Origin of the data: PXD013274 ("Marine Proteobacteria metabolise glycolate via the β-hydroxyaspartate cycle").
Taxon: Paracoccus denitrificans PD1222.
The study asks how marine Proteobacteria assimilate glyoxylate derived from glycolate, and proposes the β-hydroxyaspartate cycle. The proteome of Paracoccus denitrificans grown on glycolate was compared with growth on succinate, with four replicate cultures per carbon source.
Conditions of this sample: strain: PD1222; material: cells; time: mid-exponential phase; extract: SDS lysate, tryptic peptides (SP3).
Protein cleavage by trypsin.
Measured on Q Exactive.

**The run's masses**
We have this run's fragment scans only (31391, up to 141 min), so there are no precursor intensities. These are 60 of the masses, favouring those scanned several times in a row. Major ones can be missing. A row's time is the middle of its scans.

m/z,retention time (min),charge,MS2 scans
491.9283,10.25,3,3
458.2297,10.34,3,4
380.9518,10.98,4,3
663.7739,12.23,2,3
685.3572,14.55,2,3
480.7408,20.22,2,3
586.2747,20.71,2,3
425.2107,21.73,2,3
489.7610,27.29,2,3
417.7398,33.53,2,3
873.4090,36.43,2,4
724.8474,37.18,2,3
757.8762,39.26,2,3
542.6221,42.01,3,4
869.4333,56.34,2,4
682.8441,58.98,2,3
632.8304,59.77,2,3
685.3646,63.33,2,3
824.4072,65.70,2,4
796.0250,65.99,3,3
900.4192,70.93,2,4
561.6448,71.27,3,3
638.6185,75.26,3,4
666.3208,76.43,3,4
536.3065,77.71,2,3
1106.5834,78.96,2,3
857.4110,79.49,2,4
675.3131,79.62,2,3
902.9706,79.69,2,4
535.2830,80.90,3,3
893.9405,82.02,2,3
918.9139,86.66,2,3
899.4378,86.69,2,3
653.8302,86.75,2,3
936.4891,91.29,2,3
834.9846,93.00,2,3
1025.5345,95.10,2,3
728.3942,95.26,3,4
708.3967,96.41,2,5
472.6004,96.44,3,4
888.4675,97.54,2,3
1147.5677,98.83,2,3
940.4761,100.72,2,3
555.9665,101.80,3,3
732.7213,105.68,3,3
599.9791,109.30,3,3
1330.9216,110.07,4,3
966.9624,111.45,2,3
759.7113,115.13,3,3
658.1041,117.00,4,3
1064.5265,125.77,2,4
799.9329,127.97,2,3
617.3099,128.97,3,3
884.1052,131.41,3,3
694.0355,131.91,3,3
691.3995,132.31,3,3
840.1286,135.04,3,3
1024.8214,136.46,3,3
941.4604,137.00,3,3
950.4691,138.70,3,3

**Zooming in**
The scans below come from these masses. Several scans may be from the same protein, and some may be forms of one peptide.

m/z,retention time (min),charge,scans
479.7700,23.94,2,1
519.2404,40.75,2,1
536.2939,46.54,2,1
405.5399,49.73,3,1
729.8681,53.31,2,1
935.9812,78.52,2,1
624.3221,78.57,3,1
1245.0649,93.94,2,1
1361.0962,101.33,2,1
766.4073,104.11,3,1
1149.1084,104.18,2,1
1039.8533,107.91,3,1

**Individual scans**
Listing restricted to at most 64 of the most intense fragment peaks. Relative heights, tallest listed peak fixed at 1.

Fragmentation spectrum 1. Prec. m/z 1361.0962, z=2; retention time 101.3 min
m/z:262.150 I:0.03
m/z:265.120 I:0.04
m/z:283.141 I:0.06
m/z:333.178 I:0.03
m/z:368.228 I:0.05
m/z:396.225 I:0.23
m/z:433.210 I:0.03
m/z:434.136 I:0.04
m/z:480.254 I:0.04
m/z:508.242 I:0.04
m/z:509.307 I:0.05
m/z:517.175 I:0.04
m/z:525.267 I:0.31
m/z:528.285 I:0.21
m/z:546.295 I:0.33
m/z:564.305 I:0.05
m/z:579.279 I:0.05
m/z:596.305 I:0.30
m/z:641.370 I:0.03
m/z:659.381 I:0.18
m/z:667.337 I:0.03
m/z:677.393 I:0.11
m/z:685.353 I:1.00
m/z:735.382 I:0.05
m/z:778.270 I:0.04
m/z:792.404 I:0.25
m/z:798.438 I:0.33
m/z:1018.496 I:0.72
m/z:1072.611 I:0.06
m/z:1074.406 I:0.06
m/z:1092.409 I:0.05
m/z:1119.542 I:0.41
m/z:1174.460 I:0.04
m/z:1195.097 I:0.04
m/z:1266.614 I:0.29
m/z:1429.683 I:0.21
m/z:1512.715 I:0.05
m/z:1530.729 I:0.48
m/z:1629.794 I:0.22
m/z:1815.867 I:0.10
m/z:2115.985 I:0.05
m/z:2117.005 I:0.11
Best hit: C[+57.0215]SADTAGDQWVTYFTPEGPTFQSR 99%
Protein: Uncharacterized protein (Pden_0489, A1AZA7)
Matched peaks:
* 262.150 = y2
* 735.382 = y6
* 792.404 = y7
* 1018.496 = y9
* 1119.542 = y10
* 1266.614 = y11
* 1429.683 = y12
* 1530.729 = y13
* 1629.794 = y14
* 1815.867 = y15
* 2115.985 = y18
* 434.136 = b4
* 778.270 = b8
* 1092.409 = b10
* 1512.715 = y13-H2O
* 517.175 = b5-H2O
* 1074.406 = b10-H2O
* 1174.460 = b11-NH3
* 265.120 = int. TY
* 2117.005 = y18 iso1

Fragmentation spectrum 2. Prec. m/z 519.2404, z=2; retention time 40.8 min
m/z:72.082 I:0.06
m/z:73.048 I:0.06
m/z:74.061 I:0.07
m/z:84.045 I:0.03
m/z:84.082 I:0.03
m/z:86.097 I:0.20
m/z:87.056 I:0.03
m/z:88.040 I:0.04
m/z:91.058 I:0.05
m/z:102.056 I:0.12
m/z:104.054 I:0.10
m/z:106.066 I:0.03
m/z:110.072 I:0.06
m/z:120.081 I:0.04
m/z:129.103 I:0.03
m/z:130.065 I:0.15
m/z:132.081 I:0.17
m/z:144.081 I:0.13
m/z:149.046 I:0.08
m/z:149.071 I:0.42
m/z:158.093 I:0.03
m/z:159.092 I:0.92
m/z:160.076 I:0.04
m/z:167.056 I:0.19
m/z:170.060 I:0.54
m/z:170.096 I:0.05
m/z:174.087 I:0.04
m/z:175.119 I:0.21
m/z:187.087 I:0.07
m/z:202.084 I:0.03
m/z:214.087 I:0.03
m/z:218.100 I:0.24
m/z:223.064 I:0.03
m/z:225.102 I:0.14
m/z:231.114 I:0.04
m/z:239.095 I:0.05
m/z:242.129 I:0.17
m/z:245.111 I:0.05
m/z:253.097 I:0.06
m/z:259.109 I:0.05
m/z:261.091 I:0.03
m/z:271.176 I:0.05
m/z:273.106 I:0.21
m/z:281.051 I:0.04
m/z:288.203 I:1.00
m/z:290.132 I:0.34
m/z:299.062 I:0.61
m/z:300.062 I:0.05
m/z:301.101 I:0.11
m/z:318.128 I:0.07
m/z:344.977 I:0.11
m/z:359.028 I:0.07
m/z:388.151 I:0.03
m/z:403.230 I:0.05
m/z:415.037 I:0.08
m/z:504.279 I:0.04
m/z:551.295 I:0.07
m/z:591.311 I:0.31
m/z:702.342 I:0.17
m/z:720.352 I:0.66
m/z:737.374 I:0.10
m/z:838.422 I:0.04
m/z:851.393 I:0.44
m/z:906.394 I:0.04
Best hit: WMESTDLR 99%
Protein: Uncharacterized protein (Pden_0489, A1AZA7)
Matched peaks:
* 175.119 = y1
* 288.203 = y2
* 403.230 = y3
* 504.279 = y4
* 591.311 = y5
* 720.352 = y6
* 851.393 = y7
* 318.128 = b2
* 158.093 = y1-NH3
* 271.176 = y2-NH3
* 702.342 = y6-H2O
* 290.132 = a2
* 261.091 = int. ME
* 74.061 = Imm-T
* 84.045 = Imm-E-H2O
* 86.097 = Imm-L/I
* 88.040 = Imm-D
* 102.056 = Imm-E
* 104.054 = Imm-M
* 159.092 = Imm-W

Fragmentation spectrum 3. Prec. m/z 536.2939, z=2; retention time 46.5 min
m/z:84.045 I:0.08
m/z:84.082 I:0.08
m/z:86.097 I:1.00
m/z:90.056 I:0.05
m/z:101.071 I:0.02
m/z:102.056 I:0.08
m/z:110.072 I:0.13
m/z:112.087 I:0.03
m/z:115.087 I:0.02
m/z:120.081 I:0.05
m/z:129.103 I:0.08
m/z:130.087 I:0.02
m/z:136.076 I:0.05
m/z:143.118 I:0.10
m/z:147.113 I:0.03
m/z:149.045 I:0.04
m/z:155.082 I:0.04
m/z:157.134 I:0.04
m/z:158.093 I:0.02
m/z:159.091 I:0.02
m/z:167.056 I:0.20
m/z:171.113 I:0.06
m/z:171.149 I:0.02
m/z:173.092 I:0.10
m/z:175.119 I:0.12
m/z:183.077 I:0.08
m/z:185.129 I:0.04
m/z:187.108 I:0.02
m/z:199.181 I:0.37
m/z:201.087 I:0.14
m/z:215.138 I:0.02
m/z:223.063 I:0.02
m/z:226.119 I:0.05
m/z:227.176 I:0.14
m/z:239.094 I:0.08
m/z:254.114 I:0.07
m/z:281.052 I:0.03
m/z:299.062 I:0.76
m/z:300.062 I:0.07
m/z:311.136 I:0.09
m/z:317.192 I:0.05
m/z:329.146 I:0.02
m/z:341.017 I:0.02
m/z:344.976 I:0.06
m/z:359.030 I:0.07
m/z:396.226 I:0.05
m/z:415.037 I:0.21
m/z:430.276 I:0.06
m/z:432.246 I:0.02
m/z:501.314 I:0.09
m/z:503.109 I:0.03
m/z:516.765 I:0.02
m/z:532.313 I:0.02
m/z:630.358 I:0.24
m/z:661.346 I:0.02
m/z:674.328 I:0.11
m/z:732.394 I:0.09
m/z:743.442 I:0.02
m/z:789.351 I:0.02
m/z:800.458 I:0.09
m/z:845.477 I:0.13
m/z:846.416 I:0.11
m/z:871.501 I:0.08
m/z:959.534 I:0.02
Best hit: EAAGIEALAAR 90%
Matched peaks:
* 175.119 = y1
* 317.192 = y3
* 430.276 = y4
* 501.314 = y5
* 630.358 = y6
* 743.442 = y7
* 800.458 = y8
* 871.501 = y9
* 201.087 = b2
* 329.146 = b4
* 158.093 = y1-NH3
* 183.077 = b2-H2O
* 254.114 = b3-H2O
* 311.136 = b4-H2O
* 102.056 = a1
* 173.092 = a2
* 84.045 = Imm-E-H2O
* 86.097 = Imm-L/I
* 112.087 = Imm-R-NH3

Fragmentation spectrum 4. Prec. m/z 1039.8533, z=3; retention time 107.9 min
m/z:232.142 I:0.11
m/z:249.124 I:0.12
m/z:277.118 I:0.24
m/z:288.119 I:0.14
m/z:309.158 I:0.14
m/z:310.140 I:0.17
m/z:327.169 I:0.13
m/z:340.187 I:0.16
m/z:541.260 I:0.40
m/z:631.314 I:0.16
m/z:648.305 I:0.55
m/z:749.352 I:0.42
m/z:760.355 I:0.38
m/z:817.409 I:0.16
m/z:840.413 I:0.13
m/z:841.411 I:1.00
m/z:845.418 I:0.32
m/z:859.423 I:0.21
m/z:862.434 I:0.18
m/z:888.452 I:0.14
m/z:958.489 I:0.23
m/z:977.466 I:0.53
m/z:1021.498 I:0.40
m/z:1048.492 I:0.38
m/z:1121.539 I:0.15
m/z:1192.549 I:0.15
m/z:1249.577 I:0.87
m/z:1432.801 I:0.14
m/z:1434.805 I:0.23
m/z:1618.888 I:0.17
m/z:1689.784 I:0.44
Best hit: KASEMALEVVNATLPNTVGGSADLTGSNNTR 60% / none of these 40%
Protein: Transketolase (Pden_1697, A1B2Q0), if the peptide is right
Matched peaks:
* 648.305 = y6
* 749.352 = y7
* 862.434 = y8
* 977.466 = y9
* 1048.492 = y10
* 1192.549 = y12
* 1249.577 = y13
* 845.418 = y8-NH3
* 1021.498 = y21-H2O(2+)
* 288.119 = int. ASE

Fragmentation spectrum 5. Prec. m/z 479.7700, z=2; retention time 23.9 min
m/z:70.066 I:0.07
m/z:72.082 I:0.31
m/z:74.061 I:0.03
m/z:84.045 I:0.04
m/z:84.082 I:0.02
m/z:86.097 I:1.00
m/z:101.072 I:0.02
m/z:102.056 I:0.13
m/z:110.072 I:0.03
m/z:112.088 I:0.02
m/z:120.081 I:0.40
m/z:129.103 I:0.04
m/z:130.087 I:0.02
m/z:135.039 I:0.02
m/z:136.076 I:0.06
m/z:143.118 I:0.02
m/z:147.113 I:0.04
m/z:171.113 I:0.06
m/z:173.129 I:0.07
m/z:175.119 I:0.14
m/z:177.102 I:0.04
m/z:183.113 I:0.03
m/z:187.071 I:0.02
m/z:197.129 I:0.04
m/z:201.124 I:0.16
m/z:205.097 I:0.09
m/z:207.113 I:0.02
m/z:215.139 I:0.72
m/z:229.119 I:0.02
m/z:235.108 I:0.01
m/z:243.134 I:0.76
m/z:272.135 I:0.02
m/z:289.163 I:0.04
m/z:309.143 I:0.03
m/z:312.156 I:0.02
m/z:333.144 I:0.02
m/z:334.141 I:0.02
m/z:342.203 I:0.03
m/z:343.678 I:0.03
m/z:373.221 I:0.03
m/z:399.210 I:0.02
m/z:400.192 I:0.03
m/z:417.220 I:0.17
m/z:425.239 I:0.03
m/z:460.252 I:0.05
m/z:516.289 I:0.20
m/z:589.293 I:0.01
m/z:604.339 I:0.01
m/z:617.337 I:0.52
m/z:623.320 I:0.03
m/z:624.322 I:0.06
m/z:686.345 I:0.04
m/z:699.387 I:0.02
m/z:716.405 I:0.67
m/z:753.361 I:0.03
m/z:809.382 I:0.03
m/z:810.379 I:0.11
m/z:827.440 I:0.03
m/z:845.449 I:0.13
Best hit: LEVTVQNR 99%
Protein: Uncharacterized protein (Pden_0489, A1AZA7)
Matched peaks:
* 175.119 = y1
* 289.163 = y2
* 417.220 = y3
* 516.289 = y4
* 617.337 = y5
* 716.405 = y6
* 845.449 = y7
* 243.134 = b2
* 342.203 = b3
* 272.135 = y2-NH3
* 399.210 = y3-H2O
* 400.192 = y3-NH3
* 827.440 = y7-H2O
* 425.239 = b4-H2O
* 215.139 = a2
* 173.129 = int. VT-CO
* 183.113 = int. VT-H2O
* 201.124 = int. VT
* 229.119 = int. EV
* 72.082 = Imm-V
* 74.061 = Imm-T
* 84.045 = Imm-E-H2O
* 86.097 = Imm-L/I
* 101.072 = Imm-Q
* 102.056 = Imm-E
* 112.088 = Imm-R-NH3
Apparently also in the isolation window: FGEYSPTR (2+), giving b2 205.097, b3 334.141, y3 373.221, y4 460.252, y5 623.320, y7 809.382

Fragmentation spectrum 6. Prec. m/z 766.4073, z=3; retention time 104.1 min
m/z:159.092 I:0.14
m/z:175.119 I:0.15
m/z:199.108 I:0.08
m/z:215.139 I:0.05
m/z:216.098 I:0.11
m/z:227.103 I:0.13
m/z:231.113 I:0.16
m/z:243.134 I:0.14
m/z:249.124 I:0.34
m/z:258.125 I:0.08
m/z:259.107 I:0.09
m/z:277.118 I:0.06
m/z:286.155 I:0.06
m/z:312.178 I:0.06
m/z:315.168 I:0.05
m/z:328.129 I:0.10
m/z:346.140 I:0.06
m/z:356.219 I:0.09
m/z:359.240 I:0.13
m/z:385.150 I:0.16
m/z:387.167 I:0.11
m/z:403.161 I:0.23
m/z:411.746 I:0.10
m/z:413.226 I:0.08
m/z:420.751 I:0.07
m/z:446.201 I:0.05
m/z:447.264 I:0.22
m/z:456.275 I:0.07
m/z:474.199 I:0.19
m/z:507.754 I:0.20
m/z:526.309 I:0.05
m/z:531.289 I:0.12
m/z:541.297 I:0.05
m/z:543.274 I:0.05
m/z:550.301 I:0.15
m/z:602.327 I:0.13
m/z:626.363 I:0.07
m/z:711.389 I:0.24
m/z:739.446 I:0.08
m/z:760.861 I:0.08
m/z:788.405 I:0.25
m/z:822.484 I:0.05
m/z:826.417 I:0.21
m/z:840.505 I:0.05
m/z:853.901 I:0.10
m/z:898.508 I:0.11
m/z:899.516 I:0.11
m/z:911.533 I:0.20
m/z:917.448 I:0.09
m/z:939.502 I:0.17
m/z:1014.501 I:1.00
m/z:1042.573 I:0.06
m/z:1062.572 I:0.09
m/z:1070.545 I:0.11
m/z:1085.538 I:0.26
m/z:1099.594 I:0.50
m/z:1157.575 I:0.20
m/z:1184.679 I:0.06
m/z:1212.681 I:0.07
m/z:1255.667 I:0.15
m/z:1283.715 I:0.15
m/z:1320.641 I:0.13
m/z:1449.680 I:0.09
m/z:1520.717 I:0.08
Best hit: VRPSSVLTAMGIAPEWAGDAIR 99%
Protein: Cysteine desulfurase (Pden_3963, A1B935)
Matched peaks:
* 175.119 = y1
* 359.240 = y3
* 531.289 = y5
* 602.327 = y6
* 788.405 = y7
* 917.448 = y8
* 1014.501 = y9
* 507.754 = y9(2+)
* 1085.538 = y10
* 543.274 = y10(2+)
* 626.363 = b6
* 739.446 = b7
* 420.751 = b8(2+)
* 911.533 = b9
* 456.275 = b9(2+)
* 1042.573 = b10
* 1099.594 = b11
* 550.301 = b11(2+)
* 1212.681 = b12
* 1283.715 = b13
* 822.484 = b8-H2O
* 411.746 = b8-H2O(2+)
* 447.264 = b9-H2O(2+)
* 541.297 = b11-H2O(2+)
* 1184.679 = a12
* 199.108 = int. PE-CO
* 215.139 = int. LT
* 227.103 = int. PE
* 258.125 = int. WA
* 387.167 = int. EWA
* 159.092 = Imm-W
Apparently also in the isolation window: EFSGAVWAEYSMLDGQLTHR (3+), giving b2 277.118, y2 312.178, y3 413.226, y4 526.309, y6 711.389, y7 826.417, y8 939.502, y9 1070.545, y10 1157.575, y11 1320.641, y12 1449.680, y13 1520.717

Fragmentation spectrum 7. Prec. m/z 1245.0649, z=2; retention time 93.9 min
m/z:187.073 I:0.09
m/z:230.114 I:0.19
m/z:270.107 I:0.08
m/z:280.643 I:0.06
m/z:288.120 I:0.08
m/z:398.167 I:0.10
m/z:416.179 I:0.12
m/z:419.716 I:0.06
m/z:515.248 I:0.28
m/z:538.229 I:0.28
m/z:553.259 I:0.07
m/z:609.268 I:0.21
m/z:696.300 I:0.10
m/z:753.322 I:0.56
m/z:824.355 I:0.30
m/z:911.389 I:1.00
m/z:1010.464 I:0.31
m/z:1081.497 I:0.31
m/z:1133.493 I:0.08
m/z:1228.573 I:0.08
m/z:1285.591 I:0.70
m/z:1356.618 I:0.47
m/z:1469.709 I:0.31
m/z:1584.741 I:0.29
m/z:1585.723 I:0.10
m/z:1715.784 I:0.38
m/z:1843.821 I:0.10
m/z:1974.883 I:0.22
Best hit: GETQVMQMDLAGFAVSAGSAC[+57.0215]SSGK 99%
Protein: Cysteine desulfurase (Pden_3963, A1B935)
Matched peaks:
* 538.229 = y5
* 609.268 = y6
* 696.300 = y7
* 753.322 = y8
* 824.355 = y9
* 911.389 = y10
* 1010.464 = y11
* 1081.497 = y12
* 1228.573 = y13
* 1285.591 = y14
* 1356.618 = y15
* 1469.709 = y16
* 1584.741 = y17
* 1715.784 = y18
* 1843.821 = y19
* 1974.883 = y20
* 187.073 = b2
* 288.120 = b3
* 416.179 = b4
* 515.248 = b5
* 1133.493 = b10
* 270.107 = b3-H2O
* 398.167 = b4-H2O
* 230.114 = int. TQ

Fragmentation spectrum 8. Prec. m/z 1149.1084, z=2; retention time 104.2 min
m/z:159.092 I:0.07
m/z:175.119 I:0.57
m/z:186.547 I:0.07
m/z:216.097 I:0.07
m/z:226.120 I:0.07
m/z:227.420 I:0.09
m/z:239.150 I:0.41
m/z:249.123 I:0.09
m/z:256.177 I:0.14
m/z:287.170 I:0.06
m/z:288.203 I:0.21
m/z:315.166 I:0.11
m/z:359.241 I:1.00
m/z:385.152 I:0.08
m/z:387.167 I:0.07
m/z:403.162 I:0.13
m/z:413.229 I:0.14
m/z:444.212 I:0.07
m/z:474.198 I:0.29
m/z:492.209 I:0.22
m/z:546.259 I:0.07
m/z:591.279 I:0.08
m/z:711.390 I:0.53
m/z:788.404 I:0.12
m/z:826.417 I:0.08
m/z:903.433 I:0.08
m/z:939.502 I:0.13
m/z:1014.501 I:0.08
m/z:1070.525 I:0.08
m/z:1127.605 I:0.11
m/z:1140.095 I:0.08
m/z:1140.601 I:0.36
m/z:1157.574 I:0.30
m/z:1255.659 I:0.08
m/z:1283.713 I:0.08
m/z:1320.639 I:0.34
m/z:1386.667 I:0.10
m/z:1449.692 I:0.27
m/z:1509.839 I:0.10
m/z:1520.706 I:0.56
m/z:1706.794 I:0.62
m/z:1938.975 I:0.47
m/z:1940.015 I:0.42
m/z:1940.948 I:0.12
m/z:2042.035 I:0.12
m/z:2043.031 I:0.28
Same neutral mass as scan 6, in a different charge state and at about the same time. Shared peaks include scan 6's b13, y1, y3, y7 and y9.
Best hit: VRPSSVLTAMGIAPEWAGDAIR 90%
Protein: Cysteine desulfurase (Pden_3963, A1B935)
Matched peaks:
* 175.119 = y1
* 288.203 = y2
* 359.241 = y3
* 788.404 = y7
* 1014.501 = y9
* 2042.035 = y20
* 256.177 = b2
* 1283.713 = b13
* 1938.975 = b19
* 239.150 = b2-NH3
* 1140.095 = precursor-H2O(2+)
* 1140.601 = precursor-NH3(2+)
* 387.167 = int. EWA
* 159.092 = Imm-W
* 2043.031 = y20 iso1
Apparently also in the isolation window: EFSGAVWAEYSMLDGQLTHR (2+), giving y3 413.229, b5 492.209, b6 591.279, y6 711.390, y7 826.417, y8 939.502, y10 1157.574, y11 1320.639, y13 1520.706, y14 1706.794

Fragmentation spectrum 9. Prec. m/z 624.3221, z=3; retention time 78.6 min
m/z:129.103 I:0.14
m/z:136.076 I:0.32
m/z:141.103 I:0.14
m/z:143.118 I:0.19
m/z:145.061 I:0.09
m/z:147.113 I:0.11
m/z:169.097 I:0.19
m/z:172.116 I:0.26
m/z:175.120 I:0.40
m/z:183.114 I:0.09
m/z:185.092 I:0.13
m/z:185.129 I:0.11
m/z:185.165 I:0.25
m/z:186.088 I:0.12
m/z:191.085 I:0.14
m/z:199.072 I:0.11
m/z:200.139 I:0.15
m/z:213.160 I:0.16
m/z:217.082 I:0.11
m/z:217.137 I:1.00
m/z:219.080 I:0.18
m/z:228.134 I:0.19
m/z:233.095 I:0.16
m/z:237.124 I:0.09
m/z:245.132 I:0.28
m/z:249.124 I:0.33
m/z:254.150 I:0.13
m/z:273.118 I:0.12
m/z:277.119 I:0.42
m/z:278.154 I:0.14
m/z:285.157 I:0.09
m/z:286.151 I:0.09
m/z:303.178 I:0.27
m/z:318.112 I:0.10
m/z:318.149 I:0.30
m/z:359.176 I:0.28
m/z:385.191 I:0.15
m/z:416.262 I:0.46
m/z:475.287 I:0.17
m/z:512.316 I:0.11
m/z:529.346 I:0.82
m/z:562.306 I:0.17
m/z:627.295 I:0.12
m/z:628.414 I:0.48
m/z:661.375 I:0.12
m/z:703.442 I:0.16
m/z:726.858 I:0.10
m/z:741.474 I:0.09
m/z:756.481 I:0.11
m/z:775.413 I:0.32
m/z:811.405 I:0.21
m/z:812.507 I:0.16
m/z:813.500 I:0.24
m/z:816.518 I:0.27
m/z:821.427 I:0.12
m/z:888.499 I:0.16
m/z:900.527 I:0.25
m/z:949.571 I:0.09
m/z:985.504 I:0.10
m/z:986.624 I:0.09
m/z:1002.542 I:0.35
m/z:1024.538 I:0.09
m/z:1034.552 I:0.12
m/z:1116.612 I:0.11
Best hit: FELTTYSESGQVLIQR 99%
Protein: Uncharacterized protein (Pden_0489, A1AZA7)
Matched peaks:
* 175.120 = y1
* 303.178 = y2
* 416.262 = y3
* 529.346 = y4
* 628.414 = y5
* 756.481 = y6
* 813.500 = y7
* 900.527 = y8
* 1116.612 = y10
* 277.119 = b2
* 286.151 = y2-NH3
* 512.316 = y4-NH3
* 249.124 = a2
* 273.118 = int. SGQ
* 285.157 = int. GQV
* 136.076 = Imm-Y

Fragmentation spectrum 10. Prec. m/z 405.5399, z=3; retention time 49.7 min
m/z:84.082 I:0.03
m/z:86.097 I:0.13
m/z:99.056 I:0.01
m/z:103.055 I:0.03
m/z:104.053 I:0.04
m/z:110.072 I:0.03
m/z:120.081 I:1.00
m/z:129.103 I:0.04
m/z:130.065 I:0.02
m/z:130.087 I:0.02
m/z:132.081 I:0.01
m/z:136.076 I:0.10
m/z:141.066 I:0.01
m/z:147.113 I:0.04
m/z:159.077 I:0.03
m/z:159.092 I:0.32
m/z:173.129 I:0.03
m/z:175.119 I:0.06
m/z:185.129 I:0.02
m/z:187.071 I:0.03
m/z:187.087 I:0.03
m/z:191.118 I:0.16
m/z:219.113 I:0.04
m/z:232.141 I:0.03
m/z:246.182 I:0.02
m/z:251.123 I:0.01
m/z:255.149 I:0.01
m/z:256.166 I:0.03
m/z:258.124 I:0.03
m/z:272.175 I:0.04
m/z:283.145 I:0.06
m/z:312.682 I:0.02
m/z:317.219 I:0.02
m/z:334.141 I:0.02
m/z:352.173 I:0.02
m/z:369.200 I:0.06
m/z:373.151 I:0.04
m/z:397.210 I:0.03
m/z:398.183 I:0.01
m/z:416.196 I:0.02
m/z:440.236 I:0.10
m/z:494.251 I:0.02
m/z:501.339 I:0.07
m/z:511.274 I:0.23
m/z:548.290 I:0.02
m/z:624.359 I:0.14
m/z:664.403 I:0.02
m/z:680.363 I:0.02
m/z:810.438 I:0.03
Best hit: FADAWLAAHGR 99%
Protein: Cysteine desulfurase (Pden_3963, A1B935)
Matched peaks:
* 175.119 = y1
* 232.141 = y2
* 369.200 = y3
* 440.236 = y4
* 511.274 = y5
* 624.359 = y6
* 312.682 = y6(2+)
* 810.438 = y7
* 219.113 = b2
* 334.141 = b3
* 352.173 = y3-NH3
* 494.251 = y5-NH3
* 397.210 = y7-NH3(2+)
* 191.118 = a2
* 159.077 = int. AD-CO
* 185.129 = int. LA
* 187.071 = int. AD
* 256.166 = int. LAA
* 258.124 = int. AW
* 373.151 = int. DAW
* 86.097 = Imm-L/I
* 110.072 = Imm-H
* 120.081 = Imm-F
* 159.092 = Imm-W

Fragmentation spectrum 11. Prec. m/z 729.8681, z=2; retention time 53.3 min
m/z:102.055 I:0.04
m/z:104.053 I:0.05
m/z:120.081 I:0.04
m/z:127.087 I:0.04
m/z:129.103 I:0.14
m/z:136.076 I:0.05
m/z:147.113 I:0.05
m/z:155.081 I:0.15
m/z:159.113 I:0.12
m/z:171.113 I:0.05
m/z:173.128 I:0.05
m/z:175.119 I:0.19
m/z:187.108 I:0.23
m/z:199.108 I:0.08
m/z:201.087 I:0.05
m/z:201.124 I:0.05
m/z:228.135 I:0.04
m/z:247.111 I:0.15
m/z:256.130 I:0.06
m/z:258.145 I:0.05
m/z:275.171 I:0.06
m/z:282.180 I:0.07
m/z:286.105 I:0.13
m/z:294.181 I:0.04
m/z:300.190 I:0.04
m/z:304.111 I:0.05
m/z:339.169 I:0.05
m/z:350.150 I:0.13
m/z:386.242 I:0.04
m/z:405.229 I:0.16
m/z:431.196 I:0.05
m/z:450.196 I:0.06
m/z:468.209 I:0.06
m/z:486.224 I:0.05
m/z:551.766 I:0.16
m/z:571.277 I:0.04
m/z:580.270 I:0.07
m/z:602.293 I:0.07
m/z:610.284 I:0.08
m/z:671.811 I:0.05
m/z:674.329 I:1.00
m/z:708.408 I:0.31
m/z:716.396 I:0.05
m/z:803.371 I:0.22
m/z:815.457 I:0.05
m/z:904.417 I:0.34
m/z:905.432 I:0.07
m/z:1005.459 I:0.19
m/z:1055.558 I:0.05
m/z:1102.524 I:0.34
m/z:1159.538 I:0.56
Best hit: VSIGPTTEPGDVMR 99%
Protein: Cysteine desulfurase (Pden_3963, A1B935)
Matched peaks:
* 175.119 = y1
* 405.229 = y3
* 674.329 = y6
* 803.371 = y7
* 904.417 = y8
* 1005.459 = y9
* 1102.524 = y10
* 551.766 = y10(2+)
* 1159.538 = y11
* 580.270 = y11(2+)
* 187.108 = b2
* 300.190 = b3
* 571.277 = y11-H2O(2+)
* 671.811 = y13-NH3(2+)
* 282.180 = b3-H2O
* 159.113 = a2
* 127.087 = int. GP-CO
* 155.081 = int. GP
* 171.113 = int. IG
* 173.128 = int. SI-CO
* 199.108 = int. PT
* 201.124 = int. SI
* 256.130 = int. GPT
* 258.145 = int. SIG
* 102.055 = Imm-E
* 104.053 = Imm-M

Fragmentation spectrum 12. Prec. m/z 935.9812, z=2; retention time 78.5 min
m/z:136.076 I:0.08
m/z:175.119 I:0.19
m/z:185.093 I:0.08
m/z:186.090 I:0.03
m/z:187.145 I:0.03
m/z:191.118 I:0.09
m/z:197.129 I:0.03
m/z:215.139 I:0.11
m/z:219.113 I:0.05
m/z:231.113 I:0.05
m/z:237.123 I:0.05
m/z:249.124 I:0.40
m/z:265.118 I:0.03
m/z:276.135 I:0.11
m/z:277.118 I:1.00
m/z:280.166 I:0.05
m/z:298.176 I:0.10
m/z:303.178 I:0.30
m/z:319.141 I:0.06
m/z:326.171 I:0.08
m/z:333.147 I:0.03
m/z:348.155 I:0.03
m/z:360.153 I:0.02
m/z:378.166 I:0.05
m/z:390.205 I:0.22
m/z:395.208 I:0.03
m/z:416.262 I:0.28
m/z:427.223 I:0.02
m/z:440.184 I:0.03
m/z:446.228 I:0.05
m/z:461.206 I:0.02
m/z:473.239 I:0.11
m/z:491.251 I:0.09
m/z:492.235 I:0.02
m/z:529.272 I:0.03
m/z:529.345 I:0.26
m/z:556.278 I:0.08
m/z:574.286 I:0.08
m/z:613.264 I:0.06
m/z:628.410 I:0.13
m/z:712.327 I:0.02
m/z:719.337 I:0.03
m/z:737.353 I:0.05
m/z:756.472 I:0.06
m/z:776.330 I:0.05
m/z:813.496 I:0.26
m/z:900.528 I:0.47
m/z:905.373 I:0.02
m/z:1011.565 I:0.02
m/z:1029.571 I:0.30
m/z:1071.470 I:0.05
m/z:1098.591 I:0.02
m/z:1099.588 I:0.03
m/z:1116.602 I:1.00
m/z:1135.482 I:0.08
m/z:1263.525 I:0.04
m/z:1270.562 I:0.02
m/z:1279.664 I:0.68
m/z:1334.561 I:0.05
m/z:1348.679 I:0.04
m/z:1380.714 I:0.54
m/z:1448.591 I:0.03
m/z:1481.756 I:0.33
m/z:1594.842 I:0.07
The same neutral mass as scan 9, at another charge and at about the same time. Shared peaks include that scan's y2, y3, y4, y5, y6, y7, y8 and y10.
Best hit: FELTTYSESGQVLIQR 99%
Protein: Uncharacterized protein (Pden_0489, A1AZA7)
Matched peaks:
* 175.119 = y1
* 303.178 = y2
* 416.262 = y3
* 529.345 = y4
* 628.410 = y5
* 756.472 = y6
* 813.496 = y7
* 900.528 = y8
* 1029.571 = y9
* 1116.602 = y10
* 1279.664 = y11
* 1380.714 = y12
* 1481.756 = y13
* 1594.842 = y14
* 277.118 = b2
* 390.205 = b3
* 491.251 = b4
* 1011.565 = y9-H2O
* 1098.591 = y10-H2O
* 473.239 = b4-H2O
* 574.286 = b5-H2O
* 737.353 = b6-H2O
* 249.124 = a2
* 187.145 = int. LT-CO
* 197.129 = int. LT-H2O
* 215.139 = int. LT
* 237.123 = int. TY-CO
* 265.118 = int. TY
* 136.076 = Imm-Y
* 1099.588 = y10-H2O iso1
Apparently also in the isolation window: AFGFNAQTEEYGDM[+15.9949]FK (2+), giving b2 219.113, b3 276.135, y5 613.264, y6 776.330, y7 905.373, y10 1263.525, y11 1334.561

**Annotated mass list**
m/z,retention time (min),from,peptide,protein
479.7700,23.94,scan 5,LEVTVQNR,Uncharacterized protein (A1AZA7)
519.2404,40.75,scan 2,WMESTDLR,Uncharacterized protein (A1AZA7)
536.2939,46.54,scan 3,EAAGIEALAAR,-
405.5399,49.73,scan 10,FADAWLAAHGR,Cysteine desulfurase (A1B935)
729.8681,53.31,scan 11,VSIGPTTEPGDVMR,Cysteine desulfurase (A1B935)
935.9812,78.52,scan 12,FELTTYSESGQVLIQR,Uncharacterized protein (A1AZA7)
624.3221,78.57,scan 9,FELTTYSESGQVLIQR,Uncharacterized protein (A1AZA7)
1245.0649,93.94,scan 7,GETQVMQMDLAGFAVSAGSAC[+57.0215]SSGK,Cysteine desulfurase (A1B935)
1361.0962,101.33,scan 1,C[+57.0215]SADTAGDQWVTYFTPEGPTFQSR,Uncharacterized protein (A1AZA7)
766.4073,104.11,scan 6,VRPSSVLTAMGIAPEWAGDAIR,Cysteine desulfurase (A1B935)
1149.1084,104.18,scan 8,VRPSSVLTAMGIAPEWAGDAIR,Cysteine desulfurase (A1B935)
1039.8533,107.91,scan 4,KASEMALEVVNATLPNTVGGSADLTGSNNTR (uncertain),"Transketolase (A1B2Q0), if the peptide is right"

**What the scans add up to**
- Scans 1, 2, 5, 9 and 12: 4 peptides of Uncharacterized protein (Pden_0489, A1AZA7). These scans cover residues 44-51, 61-84, 91-98 and 163-178 of its 254 residues.
- Scans 6, 7, 8, 10 and 11: 4 peptides of Cysteine desulfurase (Pden_3963, A1B935). These scans cover residues 270-341 of its 355 residues.